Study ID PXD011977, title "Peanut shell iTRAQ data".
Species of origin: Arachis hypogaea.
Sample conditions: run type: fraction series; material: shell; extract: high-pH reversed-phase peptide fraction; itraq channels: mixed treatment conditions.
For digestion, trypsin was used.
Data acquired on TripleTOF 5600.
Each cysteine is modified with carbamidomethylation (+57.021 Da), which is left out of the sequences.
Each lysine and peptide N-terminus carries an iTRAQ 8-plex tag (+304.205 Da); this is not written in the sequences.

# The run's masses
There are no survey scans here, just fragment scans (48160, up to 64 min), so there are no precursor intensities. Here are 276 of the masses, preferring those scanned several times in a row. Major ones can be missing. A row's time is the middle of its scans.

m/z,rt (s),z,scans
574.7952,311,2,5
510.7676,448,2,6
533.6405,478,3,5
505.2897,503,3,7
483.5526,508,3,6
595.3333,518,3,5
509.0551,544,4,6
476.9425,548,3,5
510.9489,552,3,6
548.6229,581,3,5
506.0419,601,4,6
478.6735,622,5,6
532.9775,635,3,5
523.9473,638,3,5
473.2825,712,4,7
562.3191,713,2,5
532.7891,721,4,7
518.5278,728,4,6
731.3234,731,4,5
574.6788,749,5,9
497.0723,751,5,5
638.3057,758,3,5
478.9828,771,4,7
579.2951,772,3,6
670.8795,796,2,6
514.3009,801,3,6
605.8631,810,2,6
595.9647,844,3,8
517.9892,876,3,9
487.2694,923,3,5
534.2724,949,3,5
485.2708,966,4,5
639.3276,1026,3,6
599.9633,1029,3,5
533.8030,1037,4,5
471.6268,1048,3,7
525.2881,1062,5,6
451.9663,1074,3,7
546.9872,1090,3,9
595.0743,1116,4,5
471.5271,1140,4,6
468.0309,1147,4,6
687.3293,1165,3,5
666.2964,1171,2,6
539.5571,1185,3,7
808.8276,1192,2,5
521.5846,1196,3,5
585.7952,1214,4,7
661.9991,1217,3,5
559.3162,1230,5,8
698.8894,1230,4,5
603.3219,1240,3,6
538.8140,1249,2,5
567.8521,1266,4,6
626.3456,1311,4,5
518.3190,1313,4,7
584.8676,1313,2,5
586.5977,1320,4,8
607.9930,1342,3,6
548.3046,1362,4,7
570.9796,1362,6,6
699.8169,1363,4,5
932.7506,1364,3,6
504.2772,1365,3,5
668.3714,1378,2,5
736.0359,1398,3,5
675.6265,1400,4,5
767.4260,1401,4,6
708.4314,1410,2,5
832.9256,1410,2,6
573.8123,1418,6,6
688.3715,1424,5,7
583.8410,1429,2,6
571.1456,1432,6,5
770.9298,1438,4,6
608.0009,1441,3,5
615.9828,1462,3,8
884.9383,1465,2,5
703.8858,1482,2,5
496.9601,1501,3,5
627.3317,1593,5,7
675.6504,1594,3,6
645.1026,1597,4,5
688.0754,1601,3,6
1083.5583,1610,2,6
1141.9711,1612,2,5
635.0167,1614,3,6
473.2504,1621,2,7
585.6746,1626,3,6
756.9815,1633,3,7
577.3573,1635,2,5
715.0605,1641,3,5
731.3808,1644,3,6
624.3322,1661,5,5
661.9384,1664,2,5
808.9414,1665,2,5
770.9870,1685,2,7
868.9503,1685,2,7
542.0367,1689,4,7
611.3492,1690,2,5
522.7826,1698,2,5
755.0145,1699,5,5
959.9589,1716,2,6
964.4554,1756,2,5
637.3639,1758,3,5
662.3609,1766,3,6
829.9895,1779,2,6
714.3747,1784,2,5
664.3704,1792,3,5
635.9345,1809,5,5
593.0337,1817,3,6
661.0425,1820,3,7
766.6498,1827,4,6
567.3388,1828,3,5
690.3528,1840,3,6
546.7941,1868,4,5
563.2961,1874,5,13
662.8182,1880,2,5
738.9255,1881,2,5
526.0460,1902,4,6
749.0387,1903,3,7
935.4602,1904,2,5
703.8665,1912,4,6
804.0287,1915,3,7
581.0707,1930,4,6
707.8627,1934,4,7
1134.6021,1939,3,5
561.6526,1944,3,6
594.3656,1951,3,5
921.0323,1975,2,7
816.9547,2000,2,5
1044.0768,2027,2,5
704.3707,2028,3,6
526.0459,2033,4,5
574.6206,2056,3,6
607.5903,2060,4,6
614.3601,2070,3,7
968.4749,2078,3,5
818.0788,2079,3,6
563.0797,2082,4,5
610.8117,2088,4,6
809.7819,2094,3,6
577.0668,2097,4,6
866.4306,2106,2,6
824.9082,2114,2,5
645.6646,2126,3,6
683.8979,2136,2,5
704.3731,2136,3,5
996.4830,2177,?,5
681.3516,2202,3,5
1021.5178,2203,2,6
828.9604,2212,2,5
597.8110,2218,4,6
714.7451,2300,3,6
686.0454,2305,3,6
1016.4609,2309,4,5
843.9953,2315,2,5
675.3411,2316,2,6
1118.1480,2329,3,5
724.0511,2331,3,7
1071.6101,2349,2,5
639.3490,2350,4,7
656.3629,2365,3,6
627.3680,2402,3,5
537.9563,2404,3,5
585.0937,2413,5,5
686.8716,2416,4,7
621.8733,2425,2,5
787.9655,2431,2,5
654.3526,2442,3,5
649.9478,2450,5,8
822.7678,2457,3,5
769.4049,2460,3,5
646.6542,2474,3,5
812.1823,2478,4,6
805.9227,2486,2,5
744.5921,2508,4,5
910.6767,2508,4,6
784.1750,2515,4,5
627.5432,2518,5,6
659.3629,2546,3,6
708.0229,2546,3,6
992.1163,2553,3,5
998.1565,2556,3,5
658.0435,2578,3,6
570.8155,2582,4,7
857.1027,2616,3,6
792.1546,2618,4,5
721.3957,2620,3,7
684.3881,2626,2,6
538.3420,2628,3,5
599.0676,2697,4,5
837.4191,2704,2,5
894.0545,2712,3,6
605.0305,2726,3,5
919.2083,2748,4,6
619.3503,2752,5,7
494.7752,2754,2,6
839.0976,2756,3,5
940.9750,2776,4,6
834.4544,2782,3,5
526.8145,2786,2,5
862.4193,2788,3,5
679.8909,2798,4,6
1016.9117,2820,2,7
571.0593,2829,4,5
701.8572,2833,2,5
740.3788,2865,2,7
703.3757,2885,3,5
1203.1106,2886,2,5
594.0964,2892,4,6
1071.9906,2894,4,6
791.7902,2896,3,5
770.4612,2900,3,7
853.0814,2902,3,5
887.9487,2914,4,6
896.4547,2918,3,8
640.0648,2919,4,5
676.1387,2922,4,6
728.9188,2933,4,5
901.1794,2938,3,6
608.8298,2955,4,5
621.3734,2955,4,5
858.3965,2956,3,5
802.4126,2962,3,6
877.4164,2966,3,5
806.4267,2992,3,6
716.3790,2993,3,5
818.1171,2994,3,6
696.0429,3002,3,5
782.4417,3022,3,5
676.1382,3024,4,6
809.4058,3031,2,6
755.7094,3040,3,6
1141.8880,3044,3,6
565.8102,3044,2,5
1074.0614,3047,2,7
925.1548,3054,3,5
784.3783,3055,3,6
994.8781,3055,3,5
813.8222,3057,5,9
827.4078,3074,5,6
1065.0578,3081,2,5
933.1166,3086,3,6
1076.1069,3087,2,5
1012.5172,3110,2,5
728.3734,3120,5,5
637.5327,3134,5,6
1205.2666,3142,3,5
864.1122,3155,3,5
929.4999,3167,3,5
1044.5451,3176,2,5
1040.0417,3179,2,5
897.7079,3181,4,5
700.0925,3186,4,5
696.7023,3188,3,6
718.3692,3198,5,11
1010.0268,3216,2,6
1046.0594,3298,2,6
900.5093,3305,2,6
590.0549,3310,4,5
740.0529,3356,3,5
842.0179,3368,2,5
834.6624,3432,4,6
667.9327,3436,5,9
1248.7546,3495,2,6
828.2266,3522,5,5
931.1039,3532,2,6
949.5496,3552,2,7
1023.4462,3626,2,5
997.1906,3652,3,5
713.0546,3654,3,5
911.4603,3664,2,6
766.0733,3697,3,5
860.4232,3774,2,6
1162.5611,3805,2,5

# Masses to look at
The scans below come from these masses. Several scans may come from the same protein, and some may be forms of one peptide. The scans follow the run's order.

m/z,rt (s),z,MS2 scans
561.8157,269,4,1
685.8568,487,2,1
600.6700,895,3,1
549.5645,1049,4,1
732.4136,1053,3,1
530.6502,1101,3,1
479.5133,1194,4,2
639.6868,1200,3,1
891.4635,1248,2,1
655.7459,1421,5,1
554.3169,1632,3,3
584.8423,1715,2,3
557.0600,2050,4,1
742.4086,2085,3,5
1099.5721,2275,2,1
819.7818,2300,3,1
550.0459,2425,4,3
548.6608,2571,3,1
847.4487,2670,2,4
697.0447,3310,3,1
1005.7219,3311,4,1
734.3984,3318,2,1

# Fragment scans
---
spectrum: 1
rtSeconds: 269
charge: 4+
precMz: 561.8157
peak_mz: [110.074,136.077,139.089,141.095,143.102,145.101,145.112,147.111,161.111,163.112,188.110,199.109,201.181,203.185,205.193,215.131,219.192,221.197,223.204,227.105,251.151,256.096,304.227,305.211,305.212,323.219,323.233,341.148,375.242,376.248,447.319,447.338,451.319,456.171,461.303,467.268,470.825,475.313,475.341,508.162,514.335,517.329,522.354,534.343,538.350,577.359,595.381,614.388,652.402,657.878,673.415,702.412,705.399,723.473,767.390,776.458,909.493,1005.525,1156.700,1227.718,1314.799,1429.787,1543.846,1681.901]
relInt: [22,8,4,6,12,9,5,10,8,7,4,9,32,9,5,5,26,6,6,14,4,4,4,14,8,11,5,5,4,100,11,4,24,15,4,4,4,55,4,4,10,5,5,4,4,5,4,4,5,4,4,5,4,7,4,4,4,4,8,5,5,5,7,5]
Candidate: AVPENDSAESGKK
Confidence: very strong, 99%
Source protein: Aspartyl aminopeptidase (Ahy_A01g002418, A0A445EQP7)
Fragment assignments: {"305.211": "intact tag", "376.248": "b1", "447.319": "a2", "451.319": "y1", "456.171": "internal PEND", "470.825": "y3^2", "475.313": "b2", "514.335": "y4^2", "577.359": "internal SGK", "614.388": "y6^2", "1156.700": "y5", "1314.799": "y7", "1429.787": "y8", "1543.846": "y9"}

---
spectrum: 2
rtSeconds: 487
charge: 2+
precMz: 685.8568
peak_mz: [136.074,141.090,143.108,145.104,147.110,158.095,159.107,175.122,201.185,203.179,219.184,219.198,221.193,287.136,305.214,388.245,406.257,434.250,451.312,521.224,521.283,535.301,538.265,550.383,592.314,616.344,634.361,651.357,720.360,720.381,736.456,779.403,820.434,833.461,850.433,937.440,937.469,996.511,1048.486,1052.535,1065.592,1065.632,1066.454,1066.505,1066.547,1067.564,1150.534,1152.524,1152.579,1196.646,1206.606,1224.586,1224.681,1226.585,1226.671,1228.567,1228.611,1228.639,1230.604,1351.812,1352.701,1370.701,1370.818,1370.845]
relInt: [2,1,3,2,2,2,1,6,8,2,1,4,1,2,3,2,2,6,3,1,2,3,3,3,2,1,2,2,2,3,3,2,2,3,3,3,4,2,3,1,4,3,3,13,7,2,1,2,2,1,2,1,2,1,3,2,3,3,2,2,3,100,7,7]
Candidate: ESAQIYAER
Confidence: very strong, 99%
Source protein: mannosyl-glycoprotein endo-beta-N-acetylglucosaminidase (Ahy_A07g031812, A0A445C513)
Fragment assignments: {"136.074": "imm(Y)", "158.095": "y1-NH3", "175.122": "y1", "287.136": "y2-NH3", "406.257": "a1", "434.250": "b1", "521.283": "b2", "538.265": "y4", "592.314": "b3", "651.357": "y5", "720.381": "b4", "779.403": "y6", "833.461": "b5", "850.433": "y7", "937.469": "y8", "996.511": "b6", "1067.564": "b7"}

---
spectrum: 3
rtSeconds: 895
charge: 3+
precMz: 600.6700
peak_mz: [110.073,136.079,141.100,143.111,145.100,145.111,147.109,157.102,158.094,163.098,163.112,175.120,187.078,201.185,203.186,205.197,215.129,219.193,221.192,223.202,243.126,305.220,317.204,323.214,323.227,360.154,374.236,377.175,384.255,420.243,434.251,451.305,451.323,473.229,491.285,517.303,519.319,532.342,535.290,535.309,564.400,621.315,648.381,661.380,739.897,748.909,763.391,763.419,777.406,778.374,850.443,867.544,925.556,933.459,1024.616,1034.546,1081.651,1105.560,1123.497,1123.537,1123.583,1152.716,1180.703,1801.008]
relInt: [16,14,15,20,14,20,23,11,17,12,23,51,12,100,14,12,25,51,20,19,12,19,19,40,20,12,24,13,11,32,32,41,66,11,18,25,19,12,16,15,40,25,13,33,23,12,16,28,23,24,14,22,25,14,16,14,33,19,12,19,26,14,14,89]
Candidate: ETIDSSGEIIK
Confidence: very strong, 99%
Source protein: Uncharacterized protein (Ahy_A08g037950, A0A445BS80)
Fragment assignments: {"434.251": "b1", "451.323": "y1", "519.319": "y7^2", "535.309": "b2", "564.400": "y2", "648.381": "b3", "763.419": "b4", "850.443": "b5", "1123.537": "b8"}

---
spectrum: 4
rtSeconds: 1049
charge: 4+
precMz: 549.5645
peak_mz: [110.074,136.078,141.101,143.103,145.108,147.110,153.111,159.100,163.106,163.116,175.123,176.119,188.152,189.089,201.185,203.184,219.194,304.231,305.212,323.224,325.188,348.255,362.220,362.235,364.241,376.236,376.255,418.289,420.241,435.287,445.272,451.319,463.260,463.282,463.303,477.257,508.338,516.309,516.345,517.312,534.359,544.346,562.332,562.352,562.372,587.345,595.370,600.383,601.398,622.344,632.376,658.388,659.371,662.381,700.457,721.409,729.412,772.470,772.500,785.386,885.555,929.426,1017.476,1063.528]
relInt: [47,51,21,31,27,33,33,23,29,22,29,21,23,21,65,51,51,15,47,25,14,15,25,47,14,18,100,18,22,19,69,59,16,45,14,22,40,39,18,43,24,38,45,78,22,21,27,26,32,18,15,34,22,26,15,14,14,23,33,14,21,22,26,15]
Candidate: ASVPLIQTPTSSNSGK
Confidence: very strong, 99%
Source protein: mannosyl-glycoprotein endo-beta-N-acetylglucosaminidase (Ahy_A07g031812, A0A445C513)
Fragment assignments: {"305.212": "intact tag", "348.255": "a1", "376.255": "b1", "435.287": "a2", "445.272": "b2-H2O", "451.319": "y1", "463.282": "b2", "508.338": "y2", "534.359": "a3", "544.346": "b3-H2O", "562.352": "b3", "595.370": "y3", "772.500": "b5", "885.555": "b6"}

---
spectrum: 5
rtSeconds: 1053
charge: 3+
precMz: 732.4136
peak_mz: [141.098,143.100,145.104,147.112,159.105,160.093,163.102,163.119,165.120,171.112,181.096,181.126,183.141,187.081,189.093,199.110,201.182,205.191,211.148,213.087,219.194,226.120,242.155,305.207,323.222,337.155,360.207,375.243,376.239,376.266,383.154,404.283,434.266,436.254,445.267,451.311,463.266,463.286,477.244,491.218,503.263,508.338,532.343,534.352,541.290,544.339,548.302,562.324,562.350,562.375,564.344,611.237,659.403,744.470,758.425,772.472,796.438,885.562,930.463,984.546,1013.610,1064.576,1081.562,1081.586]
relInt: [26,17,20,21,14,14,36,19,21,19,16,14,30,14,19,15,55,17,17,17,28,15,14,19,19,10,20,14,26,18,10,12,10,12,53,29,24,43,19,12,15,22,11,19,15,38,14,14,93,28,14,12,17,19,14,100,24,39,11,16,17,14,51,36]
Same neutral mass as scan 4, at another charge and at about the same time. Shared peaks include that scan's b2, b3, b6, y1 and y2.
Candidate: ASVPLIQTPTSSNSGK
Confidence: very strong, 99%
Source protein: mannosyl-glycoprotein endo-beta-N-acetylglucosaminidase (Ahy_A07g031812, A0A445C513)
Fragment assignments: {"445.267": "b2-H2O", "451.311": "y1", "463.286": "b2", "508.338": "y2", "534.352": "a3", "541.290": "y8^2", "544.339": "b3-H2O", "562.350": "b3", "659.403": "b4", "772.472": "b5", "796.438": "y5", "885.562": "b6", "984.546": "y7", "1013.610": "b7", "1081.586": "y8"}

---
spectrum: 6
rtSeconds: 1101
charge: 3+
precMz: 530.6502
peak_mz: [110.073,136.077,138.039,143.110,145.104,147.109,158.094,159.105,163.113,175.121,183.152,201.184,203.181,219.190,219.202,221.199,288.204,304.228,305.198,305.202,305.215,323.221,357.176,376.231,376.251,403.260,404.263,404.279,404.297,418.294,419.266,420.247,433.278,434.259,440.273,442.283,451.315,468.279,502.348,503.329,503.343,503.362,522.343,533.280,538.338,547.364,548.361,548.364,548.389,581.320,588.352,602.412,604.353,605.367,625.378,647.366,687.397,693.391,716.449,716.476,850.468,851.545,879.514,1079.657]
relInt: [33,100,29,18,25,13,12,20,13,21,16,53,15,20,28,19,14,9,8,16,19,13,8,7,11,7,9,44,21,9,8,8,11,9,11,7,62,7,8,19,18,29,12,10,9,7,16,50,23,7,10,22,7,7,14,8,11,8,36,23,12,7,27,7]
Candidate: VVVNYYPK
Confidence: very strong, 99%
Source protein: Naringenin,2-oxoglutarate 3-dioxygenase (Ahy_A01g003995, A0A445EUG6)
Fragment assignments: {"136.077": "imm(Y)", "404.279": "b1", "451.315": "y1", "503.343": "b2", "548.364": "y2", "602.412": "b3", "716.449": "b4", "879.514": "b5"}

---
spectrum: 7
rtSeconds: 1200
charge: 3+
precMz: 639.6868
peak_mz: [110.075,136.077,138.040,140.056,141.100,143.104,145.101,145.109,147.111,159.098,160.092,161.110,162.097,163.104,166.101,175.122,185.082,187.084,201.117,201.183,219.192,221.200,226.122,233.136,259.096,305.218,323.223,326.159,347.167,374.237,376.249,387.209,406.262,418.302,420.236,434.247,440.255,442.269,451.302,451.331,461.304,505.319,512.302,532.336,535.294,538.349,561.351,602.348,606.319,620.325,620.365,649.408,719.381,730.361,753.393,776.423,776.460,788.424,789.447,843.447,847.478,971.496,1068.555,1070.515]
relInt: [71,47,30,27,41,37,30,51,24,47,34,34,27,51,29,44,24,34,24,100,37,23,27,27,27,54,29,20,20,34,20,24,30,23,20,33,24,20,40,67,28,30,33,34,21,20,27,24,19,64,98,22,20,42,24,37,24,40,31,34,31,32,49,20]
Candidate: TVDVGAPQLSMHSIR isolated at M+2
Confidence: strong, 90%
Source protein: Aspartyl aminopeptidase (Ahy_A01g002418, A0A445EQP7)
Fragment assignments: {"175.122": "y1", "406.262": "b1", "505.319": "b2", "512.302": "y4", "602.348": "b3-H2O", "620.365": "b3", "730.361": "y6", "776.460": "b5", "843.447": "y7", "847.478": "b6", "971.496": "y8", "1068.555": "y9"}

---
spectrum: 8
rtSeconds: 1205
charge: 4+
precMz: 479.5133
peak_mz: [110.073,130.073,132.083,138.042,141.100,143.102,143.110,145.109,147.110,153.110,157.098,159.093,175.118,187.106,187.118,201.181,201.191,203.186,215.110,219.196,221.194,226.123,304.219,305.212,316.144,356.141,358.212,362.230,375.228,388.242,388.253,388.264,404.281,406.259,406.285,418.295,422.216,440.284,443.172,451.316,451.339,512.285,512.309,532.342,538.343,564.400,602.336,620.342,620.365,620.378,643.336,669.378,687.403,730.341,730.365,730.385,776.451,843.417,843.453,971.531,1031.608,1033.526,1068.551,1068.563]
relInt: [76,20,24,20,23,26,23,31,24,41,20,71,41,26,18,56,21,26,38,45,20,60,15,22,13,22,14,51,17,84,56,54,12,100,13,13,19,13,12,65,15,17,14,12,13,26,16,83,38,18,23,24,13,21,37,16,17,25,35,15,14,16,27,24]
Candidate: TVDVGAPQLSMHSIR
Confidence: very strong, 99%
Source protein: Aspartyl aminopeptidase (Ahy_A01g002418, A0A445EQP7)
Fragment assignments: {"110.073": "imm(H)", "175.118": "y1", "305.212": "intact tag", "356.141": "internal SMH", "358.212": "y3-NH3", "375.228": "y3", "406.259": "b1", "443.172": "internal SMHS", "512.285": "y4", "602.336": "b3-H2O", "620.365": "b3", "643.336": "y5", "730.365": "y6", "776.451": "b5", "843.453": "y7", "1068.563": "y9"}

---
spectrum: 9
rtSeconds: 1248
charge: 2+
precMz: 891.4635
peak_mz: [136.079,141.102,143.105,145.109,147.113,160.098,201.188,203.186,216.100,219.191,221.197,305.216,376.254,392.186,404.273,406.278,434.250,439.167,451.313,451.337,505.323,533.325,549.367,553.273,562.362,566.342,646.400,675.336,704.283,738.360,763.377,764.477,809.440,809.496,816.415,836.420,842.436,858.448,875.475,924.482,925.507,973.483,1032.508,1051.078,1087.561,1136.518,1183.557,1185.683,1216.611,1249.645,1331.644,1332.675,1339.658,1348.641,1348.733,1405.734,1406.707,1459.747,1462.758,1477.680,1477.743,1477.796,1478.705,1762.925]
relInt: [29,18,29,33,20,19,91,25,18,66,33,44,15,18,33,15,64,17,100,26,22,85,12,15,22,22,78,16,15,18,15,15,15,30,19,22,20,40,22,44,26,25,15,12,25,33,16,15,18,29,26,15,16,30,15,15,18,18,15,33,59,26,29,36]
Candidate: EVLYDYEDK
Confidence: very strong, 99%
Source protein: a variant or close relative of Serine hydroxymethyltransferase (Ahy_A07g036655, A0A445CGM8)
Fragment assignments: {"136.079": "imm(Y)", "434.250": "b1", "451.313": "y1", "505.323": "a2", "533.325": "b2", "566.342": "y2", "646.400": "b3", "858.448": "y4", "924.482": "b5", "973.483": "y5", "1087.561": "b6", "1216.611": "b7", "1249.645": "y7", "1331.644": "b8"}

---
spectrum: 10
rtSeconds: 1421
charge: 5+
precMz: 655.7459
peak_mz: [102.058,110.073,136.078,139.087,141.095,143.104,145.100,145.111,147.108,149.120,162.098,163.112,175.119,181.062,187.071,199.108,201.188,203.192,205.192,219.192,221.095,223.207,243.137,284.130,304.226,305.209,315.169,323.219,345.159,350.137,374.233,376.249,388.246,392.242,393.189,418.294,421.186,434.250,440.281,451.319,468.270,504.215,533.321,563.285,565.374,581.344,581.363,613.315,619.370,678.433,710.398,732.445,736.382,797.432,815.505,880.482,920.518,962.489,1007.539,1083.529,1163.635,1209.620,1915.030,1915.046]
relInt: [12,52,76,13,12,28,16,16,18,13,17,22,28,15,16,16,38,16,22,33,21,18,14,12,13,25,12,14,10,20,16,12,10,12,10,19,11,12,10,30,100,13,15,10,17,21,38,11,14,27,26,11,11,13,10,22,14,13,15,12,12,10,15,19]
Candidate: YIESTYGELPEGHTTLLNHHLNK
Confidence: strong, 90%
Source protein: HMG-Y-related protein A (Ahy_A07g032173, A0A445C661)
Fragment assignments: {"110.073": "imm(H)", "136.078": "imm(Y)", "350.137": "internal YGE", "421.186": "internal PEGH", "440.281": "a1", "451.319": "y1", "468.270": "b1", "581.363": "b2", "678.433": "y3", "710.398": "b3", "797.432": "b4", "815.505": "y4", "880.482": "b5-H2O", "1915.046": "y14"}

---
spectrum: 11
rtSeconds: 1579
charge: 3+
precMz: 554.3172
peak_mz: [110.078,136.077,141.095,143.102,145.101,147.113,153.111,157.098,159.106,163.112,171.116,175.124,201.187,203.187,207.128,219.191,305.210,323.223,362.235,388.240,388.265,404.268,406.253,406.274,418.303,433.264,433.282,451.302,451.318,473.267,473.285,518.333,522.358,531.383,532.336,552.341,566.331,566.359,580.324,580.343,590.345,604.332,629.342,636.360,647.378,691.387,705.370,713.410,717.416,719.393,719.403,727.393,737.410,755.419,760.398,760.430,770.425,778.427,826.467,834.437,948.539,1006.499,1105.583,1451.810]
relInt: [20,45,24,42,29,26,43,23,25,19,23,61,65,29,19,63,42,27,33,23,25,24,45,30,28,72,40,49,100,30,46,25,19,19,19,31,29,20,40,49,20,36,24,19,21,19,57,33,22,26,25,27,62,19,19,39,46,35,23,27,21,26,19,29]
Candidate: QFPTIGFDK
Confidence: very strong, 99%
Source protein: a variant or close relative of Serine hydroxymethyltransferase (Ahy_A07g036655, A0A445CGM8)
Fragment assignments: {"305.210": "intact tag", "433.264": "b1", "451.318": "y1", "552.341": "a2", "566.331": "y2", "580.343": "b2", "713.410": "y3", "760.430": "b4-H2O", "770.425": "y4", "778.427": "b4", "948.539": "b6"}

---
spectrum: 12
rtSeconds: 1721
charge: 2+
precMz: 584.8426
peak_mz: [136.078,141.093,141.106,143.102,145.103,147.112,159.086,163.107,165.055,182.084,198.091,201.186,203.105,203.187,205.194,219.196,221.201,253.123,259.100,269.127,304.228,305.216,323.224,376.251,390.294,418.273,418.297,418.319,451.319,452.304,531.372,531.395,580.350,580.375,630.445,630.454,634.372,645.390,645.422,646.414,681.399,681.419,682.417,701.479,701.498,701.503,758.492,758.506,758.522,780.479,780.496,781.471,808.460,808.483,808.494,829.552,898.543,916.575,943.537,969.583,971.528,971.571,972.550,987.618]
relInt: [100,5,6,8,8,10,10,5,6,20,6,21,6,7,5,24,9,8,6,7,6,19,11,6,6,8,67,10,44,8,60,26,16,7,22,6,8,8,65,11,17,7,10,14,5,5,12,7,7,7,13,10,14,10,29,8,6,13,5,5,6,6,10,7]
Candidate: LIVAGASAY
Confidence: very strong, 99%
Source protein: Serine hydroxymethyltransferase (Ahy_A07g036655, A0A445CGM8)
Fragment assignments: {"136.078": "imm(Y)", "182.084": "y1", "253.123": "y2", "418.297": "b1", "531.372": "b2", "630.445": "b3", "701.479": "b4", "758.506": "b5", "829.552": "b6", "916.575": "b7", "987.618": "b8"}

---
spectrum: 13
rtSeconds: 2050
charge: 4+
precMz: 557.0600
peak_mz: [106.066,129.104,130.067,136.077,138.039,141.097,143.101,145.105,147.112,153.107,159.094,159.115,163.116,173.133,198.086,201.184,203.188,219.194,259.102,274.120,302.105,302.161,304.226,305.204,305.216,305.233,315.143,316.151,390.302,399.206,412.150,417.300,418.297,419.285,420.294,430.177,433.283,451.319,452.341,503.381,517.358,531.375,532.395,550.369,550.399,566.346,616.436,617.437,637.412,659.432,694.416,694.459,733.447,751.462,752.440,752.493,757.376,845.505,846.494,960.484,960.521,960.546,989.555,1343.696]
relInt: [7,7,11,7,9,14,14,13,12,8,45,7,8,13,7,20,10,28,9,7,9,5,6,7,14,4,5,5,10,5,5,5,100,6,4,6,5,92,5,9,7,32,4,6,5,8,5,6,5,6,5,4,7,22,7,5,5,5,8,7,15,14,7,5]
Candidate: LLQGEDWQSIGGSVK
Confidence: very strong, 99%
Source protein: Bet v I/Major latex protein domain-containing protein (Ahy_A08g040489, A0A445C009)
Fragment assignments: {"159.094": "imm(W)", "315.143": "internal WQ", "390.302": "a1", "418.297": "b1", "451.319": "y1", "503.381": "a2", "531.375": "b2", "637.412": "y3", "659.432": "b3", "733.447": "y5-H2O", "751.462": "y5", "845.505": "b5", "960.521": "b6", "1343.696": "b9-H2O"}

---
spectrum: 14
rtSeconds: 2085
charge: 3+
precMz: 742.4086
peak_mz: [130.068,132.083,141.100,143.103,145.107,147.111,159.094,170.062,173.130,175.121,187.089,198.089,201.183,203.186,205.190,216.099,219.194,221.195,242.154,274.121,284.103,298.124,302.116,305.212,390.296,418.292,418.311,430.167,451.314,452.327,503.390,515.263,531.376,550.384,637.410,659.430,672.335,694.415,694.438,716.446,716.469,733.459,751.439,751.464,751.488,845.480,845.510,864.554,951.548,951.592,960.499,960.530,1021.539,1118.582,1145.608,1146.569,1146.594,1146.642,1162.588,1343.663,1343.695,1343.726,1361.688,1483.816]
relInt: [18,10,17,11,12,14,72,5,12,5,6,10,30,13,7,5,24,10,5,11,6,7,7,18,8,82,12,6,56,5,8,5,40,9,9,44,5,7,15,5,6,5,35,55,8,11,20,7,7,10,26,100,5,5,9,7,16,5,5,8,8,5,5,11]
The same neutral mass as scan 13, at another charge. The peaks in common include that scan's b1, b2, b3, b5, b6, y1, y3 and y5.
Candidate: LLQGEDWQSIGGSVK
Confidence: very strong, 99%
Source protein: Bet v I/Major latex protein domain-containing protein (Ahy_A08g040489, A0A445C009)
Fragment assignments: {"159.094": "imm(W)", "305.212": "intact tag", "390.296": "a1", "418.292": "b1", "430.167": "internal DWQ", "451.314": "y1", "503.390": "a2", "531.376": "b2", "550.384": "y2", "637.410": "y3", "659.430": "b3", "694.438": "y4", "716.469": "b4", "733.459": "y5-H2O", "751.464": "y5", "845.510": "b5", "864.554": "y6", "951.592": "y7", "960.530": "b6", "1146.594": "b7", "1343.695": "b9-H2O", "1361.688": "b9"}

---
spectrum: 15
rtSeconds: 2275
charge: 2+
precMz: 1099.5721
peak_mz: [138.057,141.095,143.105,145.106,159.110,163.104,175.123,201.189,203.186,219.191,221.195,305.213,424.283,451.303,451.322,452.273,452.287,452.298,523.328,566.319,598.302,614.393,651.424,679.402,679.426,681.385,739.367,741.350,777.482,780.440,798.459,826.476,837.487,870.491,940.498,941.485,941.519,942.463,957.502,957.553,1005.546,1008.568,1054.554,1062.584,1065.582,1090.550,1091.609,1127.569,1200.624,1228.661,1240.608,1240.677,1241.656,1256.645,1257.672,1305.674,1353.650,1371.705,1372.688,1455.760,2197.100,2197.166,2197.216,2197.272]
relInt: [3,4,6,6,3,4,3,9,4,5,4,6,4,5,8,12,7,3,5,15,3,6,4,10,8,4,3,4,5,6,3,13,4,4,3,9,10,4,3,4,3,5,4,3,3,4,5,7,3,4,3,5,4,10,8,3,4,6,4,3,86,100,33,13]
Candidate: FNLFDGEISQQ(+0.98)YK
Confidence: moderate, 70%
Alternatives: FNLFDGEISQ(+0.98)QYK (very weak, 10%); FNLFDGEISQQYK isolated at M+1 (very weak, 10%)
Source protein: Bet v I/Major latex protein domain-containing protein (Ahy_A08g040489, A0A445C009)
Fragment assignments for the leading candidate: {"305.213": "intact tag", "424.283": "a1", "451.322": "y1", "452.287": "b1", "566.319": "b2", "614.393": "y2", "651.424": "a3", "679.402": "b3", "826.476": "b4", "940.498": "y5-H2O", "941.485": "y5-NH3", "941.519": "b5", "1054.554": "y6-NH3", "1127.569": "b7", "1200.624": "y7", "1257.672": "y8", "1372.688": "y9", "1455.760": "b10"}

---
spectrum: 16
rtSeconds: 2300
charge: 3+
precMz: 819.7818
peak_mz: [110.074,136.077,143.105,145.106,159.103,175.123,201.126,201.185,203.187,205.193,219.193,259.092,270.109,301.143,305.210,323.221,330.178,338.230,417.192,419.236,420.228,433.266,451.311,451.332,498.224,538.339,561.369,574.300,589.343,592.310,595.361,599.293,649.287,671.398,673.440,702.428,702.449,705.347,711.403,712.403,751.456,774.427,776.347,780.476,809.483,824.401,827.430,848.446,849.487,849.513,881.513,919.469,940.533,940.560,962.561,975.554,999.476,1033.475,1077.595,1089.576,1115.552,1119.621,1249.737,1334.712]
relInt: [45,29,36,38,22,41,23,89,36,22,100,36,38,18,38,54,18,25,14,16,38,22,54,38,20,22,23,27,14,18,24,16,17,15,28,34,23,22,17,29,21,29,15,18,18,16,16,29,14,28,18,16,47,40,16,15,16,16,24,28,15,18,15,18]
Candidate: QGVLFIDQQLALDSSSK
Confidence: moderate, 65%
Alternatives: anything else (very weak, 35%)
Source protein: Peroxidase (Ahy_B06g083929, A0A444YQU9), if the peptide is right
Fragment assignments: {"305.210": "intact tag", "433.266": "b1", "451.311": "y1", "538.339": "y2", "561.369": "a3", "589.343": "b3", "702.449": "b4", "712.403": "y4", "827.430": "y5", "849.513": "b5", "940.533": "y6", "975.554": "y15-H2O^2", "1077.595": "b7"}

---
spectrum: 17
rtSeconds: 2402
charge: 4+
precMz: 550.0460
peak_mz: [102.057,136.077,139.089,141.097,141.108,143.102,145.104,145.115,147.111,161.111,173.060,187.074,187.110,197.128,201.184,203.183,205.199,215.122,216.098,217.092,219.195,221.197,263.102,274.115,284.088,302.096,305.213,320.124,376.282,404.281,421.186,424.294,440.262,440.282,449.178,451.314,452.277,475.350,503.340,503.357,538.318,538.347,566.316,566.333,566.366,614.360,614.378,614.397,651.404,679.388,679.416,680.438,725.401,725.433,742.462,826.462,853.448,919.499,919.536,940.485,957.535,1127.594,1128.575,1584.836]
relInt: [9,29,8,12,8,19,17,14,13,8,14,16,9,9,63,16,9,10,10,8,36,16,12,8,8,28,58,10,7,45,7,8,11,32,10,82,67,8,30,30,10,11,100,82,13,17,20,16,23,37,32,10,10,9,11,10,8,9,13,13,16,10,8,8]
Candidate: FNLFDGEISQQYK
Confidence: very strong, 99%
Source protein: Bet v I/Major latex protein domain-containing protein (Ahy_A08g040489, A0A445C009)
Fragment assignments: {"136.077": "imm(Y)", "302.096": "internal DGE", "305.213": "intact tag", "320.124": "internal FDG", "424.294": "a1", "451.314": "y1", "452.277": "b1", "538.318": "a2", "566.316": "b2", "614.378": "y2", "651.404": "a3", "679.416": "b3", "725.401": "y3-NH3", "826.462": "b4", "853.448": "y4-NH3", "940.485": "y5-NH3", "957.535": "y5"}

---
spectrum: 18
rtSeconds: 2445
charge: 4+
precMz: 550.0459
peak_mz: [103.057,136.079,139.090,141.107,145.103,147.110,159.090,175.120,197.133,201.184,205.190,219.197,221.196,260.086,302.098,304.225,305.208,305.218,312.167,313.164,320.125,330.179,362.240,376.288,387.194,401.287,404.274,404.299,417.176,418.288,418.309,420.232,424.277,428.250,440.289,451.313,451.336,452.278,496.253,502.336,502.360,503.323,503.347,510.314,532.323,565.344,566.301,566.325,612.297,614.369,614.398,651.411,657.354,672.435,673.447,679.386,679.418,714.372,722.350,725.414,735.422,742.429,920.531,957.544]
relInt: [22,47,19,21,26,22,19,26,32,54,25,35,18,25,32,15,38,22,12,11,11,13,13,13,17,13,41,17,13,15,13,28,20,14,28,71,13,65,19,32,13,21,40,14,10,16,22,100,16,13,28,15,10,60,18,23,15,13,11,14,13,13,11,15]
The same precursor as scan 17. The peaks in common include that scan's b1, b2, b3, y1, y2 and y5.
Candidate: FNLFDGEISQQYK
Confidence: very strong, 99%
Source protein: Bet v I/Major latex protein domain-containing protein (Ahy_A08g040489, A0A445C009)
Fragment assignments: {"302.098": "internal DGE", "305.208": "intact tag", "424.277": "a1", "451.313": "y1", "452.278": "b1", "566.325": "b2", "614.369": "y2", "651.411": "a3", "679.418": "b3", "725.414": "y3-NH3", "742.429": "y3", "957.544": "y5"}

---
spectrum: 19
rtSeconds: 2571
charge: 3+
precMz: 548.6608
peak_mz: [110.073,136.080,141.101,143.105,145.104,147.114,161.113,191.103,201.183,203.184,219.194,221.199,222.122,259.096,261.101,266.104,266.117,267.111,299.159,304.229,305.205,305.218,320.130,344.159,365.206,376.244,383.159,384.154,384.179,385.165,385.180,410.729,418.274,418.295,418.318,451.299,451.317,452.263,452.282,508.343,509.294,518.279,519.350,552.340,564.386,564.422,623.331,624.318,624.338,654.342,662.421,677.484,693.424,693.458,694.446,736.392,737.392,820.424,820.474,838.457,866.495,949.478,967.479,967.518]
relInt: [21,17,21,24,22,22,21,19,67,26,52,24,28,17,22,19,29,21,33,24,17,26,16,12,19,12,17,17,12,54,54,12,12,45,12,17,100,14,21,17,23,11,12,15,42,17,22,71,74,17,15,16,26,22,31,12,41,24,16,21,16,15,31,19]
Candidate: FGDITELIK
Confidence: very strong, 99%
Source protein: Eukaryotic translation initiation factor 2A (Ahy_B10g102878, A0A444X2Q7)
Fragment assignments: {"451.317": "y1", "452.282": "b1", "509.294": "b2", "624.338": "b3", "677.484": "y3", "838.457": "b5", "949.478": "b6-H2O", "967.518": "b6"}

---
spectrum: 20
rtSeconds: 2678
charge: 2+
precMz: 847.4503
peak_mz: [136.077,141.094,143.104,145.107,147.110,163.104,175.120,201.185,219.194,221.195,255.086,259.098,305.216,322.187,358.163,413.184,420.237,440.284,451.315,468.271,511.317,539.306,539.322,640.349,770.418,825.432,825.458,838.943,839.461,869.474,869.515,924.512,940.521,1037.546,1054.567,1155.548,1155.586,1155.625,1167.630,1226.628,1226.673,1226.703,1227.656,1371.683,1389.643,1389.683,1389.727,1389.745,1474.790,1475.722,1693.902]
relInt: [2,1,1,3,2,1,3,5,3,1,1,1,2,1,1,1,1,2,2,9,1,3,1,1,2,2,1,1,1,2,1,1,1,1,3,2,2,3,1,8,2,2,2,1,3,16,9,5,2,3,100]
Candidate: YATNAVTSFIFR
Confidence: very strong, 99%
Source protein: Aspartyl aminopeptidase (Ahy_A01g002418, A0A445EQP7)
Fragment assignments: {"136.077": "imm(Y)", "175.120": "y1", "322.187": "y2", "440.284": "a1", "468.271": "b1", "511.317": "a2", "539.306": "b2", "640.349": "b3", "770.418": "y6", "825.432": "b5", "838.943": "precursor-NH3^2", "869.474": "y7", "924.512": "b6", "940.521": "y8", "1037.546": "y9-NH3", "1054.567": "y9", "1155.625": "y10", "1226.673": "y11"}

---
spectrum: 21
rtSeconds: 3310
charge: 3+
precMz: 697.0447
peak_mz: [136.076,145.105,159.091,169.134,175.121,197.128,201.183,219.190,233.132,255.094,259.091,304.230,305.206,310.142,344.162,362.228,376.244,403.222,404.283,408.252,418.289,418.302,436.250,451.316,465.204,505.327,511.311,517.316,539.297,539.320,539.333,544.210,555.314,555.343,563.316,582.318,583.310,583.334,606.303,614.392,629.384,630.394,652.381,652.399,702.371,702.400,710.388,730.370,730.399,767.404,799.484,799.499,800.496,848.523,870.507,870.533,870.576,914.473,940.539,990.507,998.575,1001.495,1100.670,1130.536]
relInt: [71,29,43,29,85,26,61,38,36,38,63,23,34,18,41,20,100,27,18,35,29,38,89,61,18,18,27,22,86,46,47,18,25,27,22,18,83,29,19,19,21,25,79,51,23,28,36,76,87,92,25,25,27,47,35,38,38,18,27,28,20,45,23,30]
Candidate: MFFPYTQAGLLLVER
Confidence: strong, 90%
Source protein: Uncharacterized protein (Ahy_B01g055664, A0A445AWT5)
Fragment assignments: {"136.076": "imm(Y)", "175.121": "y1", "408.252": "a1", "436.250": "b1", "702.400": "a3", "730.399": "b3", "799.499": "y7", "870.533": "y8", "990.507": "b5"}
Probable co-eluting peptide: AYLPVIESFGFSSTLR (3+), giving y5 563.316, b3 652.399, y7 767.404, y8 914.473

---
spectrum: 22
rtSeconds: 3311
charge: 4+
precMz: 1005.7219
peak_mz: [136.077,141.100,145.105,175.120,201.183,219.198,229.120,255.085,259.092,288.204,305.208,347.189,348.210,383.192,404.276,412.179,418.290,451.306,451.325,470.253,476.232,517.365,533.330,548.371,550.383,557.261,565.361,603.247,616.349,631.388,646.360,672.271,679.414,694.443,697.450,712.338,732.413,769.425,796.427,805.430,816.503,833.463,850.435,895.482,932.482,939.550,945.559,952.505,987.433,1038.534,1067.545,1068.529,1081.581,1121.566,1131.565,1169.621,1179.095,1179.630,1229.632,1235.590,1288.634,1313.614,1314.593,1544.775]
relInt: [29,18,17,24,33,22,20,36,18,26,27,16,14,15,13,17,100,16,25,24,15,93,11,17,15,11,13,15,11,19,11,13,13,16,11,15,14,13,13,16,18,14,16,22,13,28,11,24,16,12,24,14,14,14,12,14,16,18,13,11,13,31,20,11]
Candidate: IVPTTEQDGSSTEWIMHEFTIDMN(+0.98)GYTLTEIR
Confidence: strong, 90%
Source protein: mannosyl-glycoprotein endo-beta-N-acetylglucosaminidase (Ahy_A07g031812, A0A445C513)
Fragment assignments: {"136.077": "imm(Y)", "175.120": "y1", "288.204": "y2", "418.290": "b1", "517.365": "b2", "557.261": "internal PTTEQ", "631.388": "y5", "697.450": "b4-H2O", "732.413": "y6", "816.503": "b5", "895.482": "y7", "945.559": "b6", "952.505": "y8", "1067.545": "y9", "1288.634": "b20-H2O^2", "1313.614": "y11"}

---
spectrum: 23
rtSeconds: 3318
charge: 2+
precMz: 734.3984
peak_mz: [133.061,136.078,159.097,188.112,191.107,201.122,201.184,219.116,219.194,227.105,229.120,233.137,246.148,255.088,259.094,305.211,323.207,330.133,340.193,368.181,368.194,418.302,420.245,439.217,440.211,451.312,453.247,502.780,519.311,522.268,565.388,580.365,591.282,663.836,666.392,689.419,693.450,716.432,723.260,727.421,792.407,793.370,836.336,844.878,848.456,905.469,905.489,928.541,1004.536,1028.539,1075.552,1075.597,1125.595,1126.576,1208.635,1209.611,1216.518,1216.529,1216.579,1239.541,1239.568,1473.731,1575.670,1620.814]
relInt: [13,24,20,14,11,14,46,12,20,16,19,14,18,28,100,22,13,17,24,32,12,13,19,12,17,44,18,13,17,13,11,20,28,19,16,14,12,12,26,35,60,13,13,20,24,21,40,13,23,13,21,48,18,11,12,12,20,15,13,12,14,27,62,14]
Candidate: DVASDLVAFLN
Confidence: very strong, 99%
Source protein: Aspartyl aminopeptidase (Ahy_A01g002418, A0A445EQP7)
Fragment assignments: {"133.061": "y1", "229.120": "y2-NH3", "246.148": "y2", "305.211": "intact tag", "420.245": "b1", "519.311": "b2", "792.407": "b5", "905.489": "b6", "1075.597": "b8"}

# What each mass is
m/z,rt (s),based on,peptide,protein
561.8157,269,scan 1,AVPENDSAESGKK,Aspartyl aminopeptidase (A0A445EQP7)
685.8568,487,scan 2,ESAQIYAER,mannosyl-glycoprotein endo-beta-N-acetylglucosaminidase (A0A445C513)
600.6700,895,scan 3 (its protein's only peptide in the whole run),ETIDSSGEIIK,Uncharacterized protein (A0A445BS80) (rests on one peptide)
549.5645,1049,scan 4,ASVPLIQTPTSSNSGK,mannosyl-glycoprotein endo-beta-N-acetylglucosaminidase (A0A445C513)
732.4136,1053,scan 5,ASVPLIQTPTSSNSGK,mannosyl-glycoprotein endo-beta-N-acetylglucosaminidase (A0A445C513)
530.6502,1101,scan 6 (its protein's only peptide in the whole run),VVVNYYPK,"Naringenin,2-oxoglutarate 3-dioxygenase (A0A445EUG6) (rests on one peptide)"
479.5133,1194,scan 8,TVDVGAPQLSMHSIR,Aspartyl aminopeptidase (A0A445EQP7)
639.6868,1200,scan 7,TVDVGAPQLSMHSIR isolated at M+2,Aspartyl aminopeptidase (A0A445EQP7)
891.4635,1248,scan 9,EVLYDYEDK,a variant or close relative of Serine hydroxymethyltransferase (A0A445CGM8)
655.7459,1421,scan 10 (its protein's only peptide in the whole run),YIESTYGELPEGHTTLLNHHLNK,HMG-Y-related protein A (A0A445C661) (rests on one peptide)
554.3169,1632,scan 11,QFPTIGFDK,a variant or close relative of Serine hydroxymethyltransferase (A0A445CGM8)
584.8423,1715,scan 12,LIVAGASAY,Serine hydroxymethyltransferase (A0A445CGM8)
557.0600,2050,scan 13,LLQGEDWQSIGGSVK,Bet v I/Major latex protein domain-containing protein (A0A445C009)
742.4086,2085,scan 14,LLQGEDWQSIGGSVK,Bet v I/Major latex protein domain-containing protein (A0A445C009)
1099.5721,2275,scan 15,FNLFDGEISQQ(+0.98)YK (modification uncertain),Bet v I/Major latex protein domain-containing protein (A0A445C009)
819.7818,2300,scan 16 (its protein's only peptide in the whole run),QGVLFIDQQLALDSSSK (uncertain),"Peroxidase (A0A444YQU9), if the peptide is right (rests on one peptide)"
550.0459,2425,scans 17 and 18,FNLFDGEISQQYK,Bet v I/Major latex protein domain-containing protein (A0A445C009)
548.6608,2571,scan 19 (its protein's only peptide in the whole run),FGDITELIK,Eukaryotic translation initiation factor 2A (A0A444X2Q7) (rests on one peptide)
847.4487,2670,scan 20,YATNAVTSFIFR,Aspartyl aminopeptidase (A0A445EQP7)
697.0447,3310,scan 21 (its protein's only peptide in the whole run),MFFPYTQAGLLLVER,Uncharacterized protein (A0A445AWT5) (rests on one peptide)
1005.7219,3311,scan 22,IVPTTEQDGSSTEWIMHEFTIDMN(+0.98)GYTLTEIR,mannosyl-glycoprotein endo-beta-N-acetylglucosaminidase (A0A445C513)
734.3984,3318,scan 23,DVASDLVAFLN,Aspartyl aminopeptidase (A0A445EQP7)

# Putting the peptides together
- Scans 1, 7, 8, 20 and 23: 4 peptides of Aspartyl aminopeptidase (Ahy_A01g002418, A0A445EQP7). These scans cover residues 9-19, 199-211, 389-400 and 437-451 of its 484 residues.
- Scans 2, 4, 5 and 22: 3 peptides of mannosyl-glycoprotein endo-beta-N-acetylglucosaminidase (Ahy_A07g031812, A0A445C513). These scans cover residues 347-362, 448-456 and 778-809 of its 960 residues.
- Scans 9, 11 and 12: 3 peptides of Serine hydroxymethyltransferase (Ahy_A07g036655, A0A445CGM8) or of its close relatives.
- Scans 13, 14, 15, 17 and 18: 2 peptides of Bet v I/Major latex protein domain-containing protein (Ahy_A08g040489, A0A445C009). These scans cover residues 43-57 and 86-98 of its 153 residues.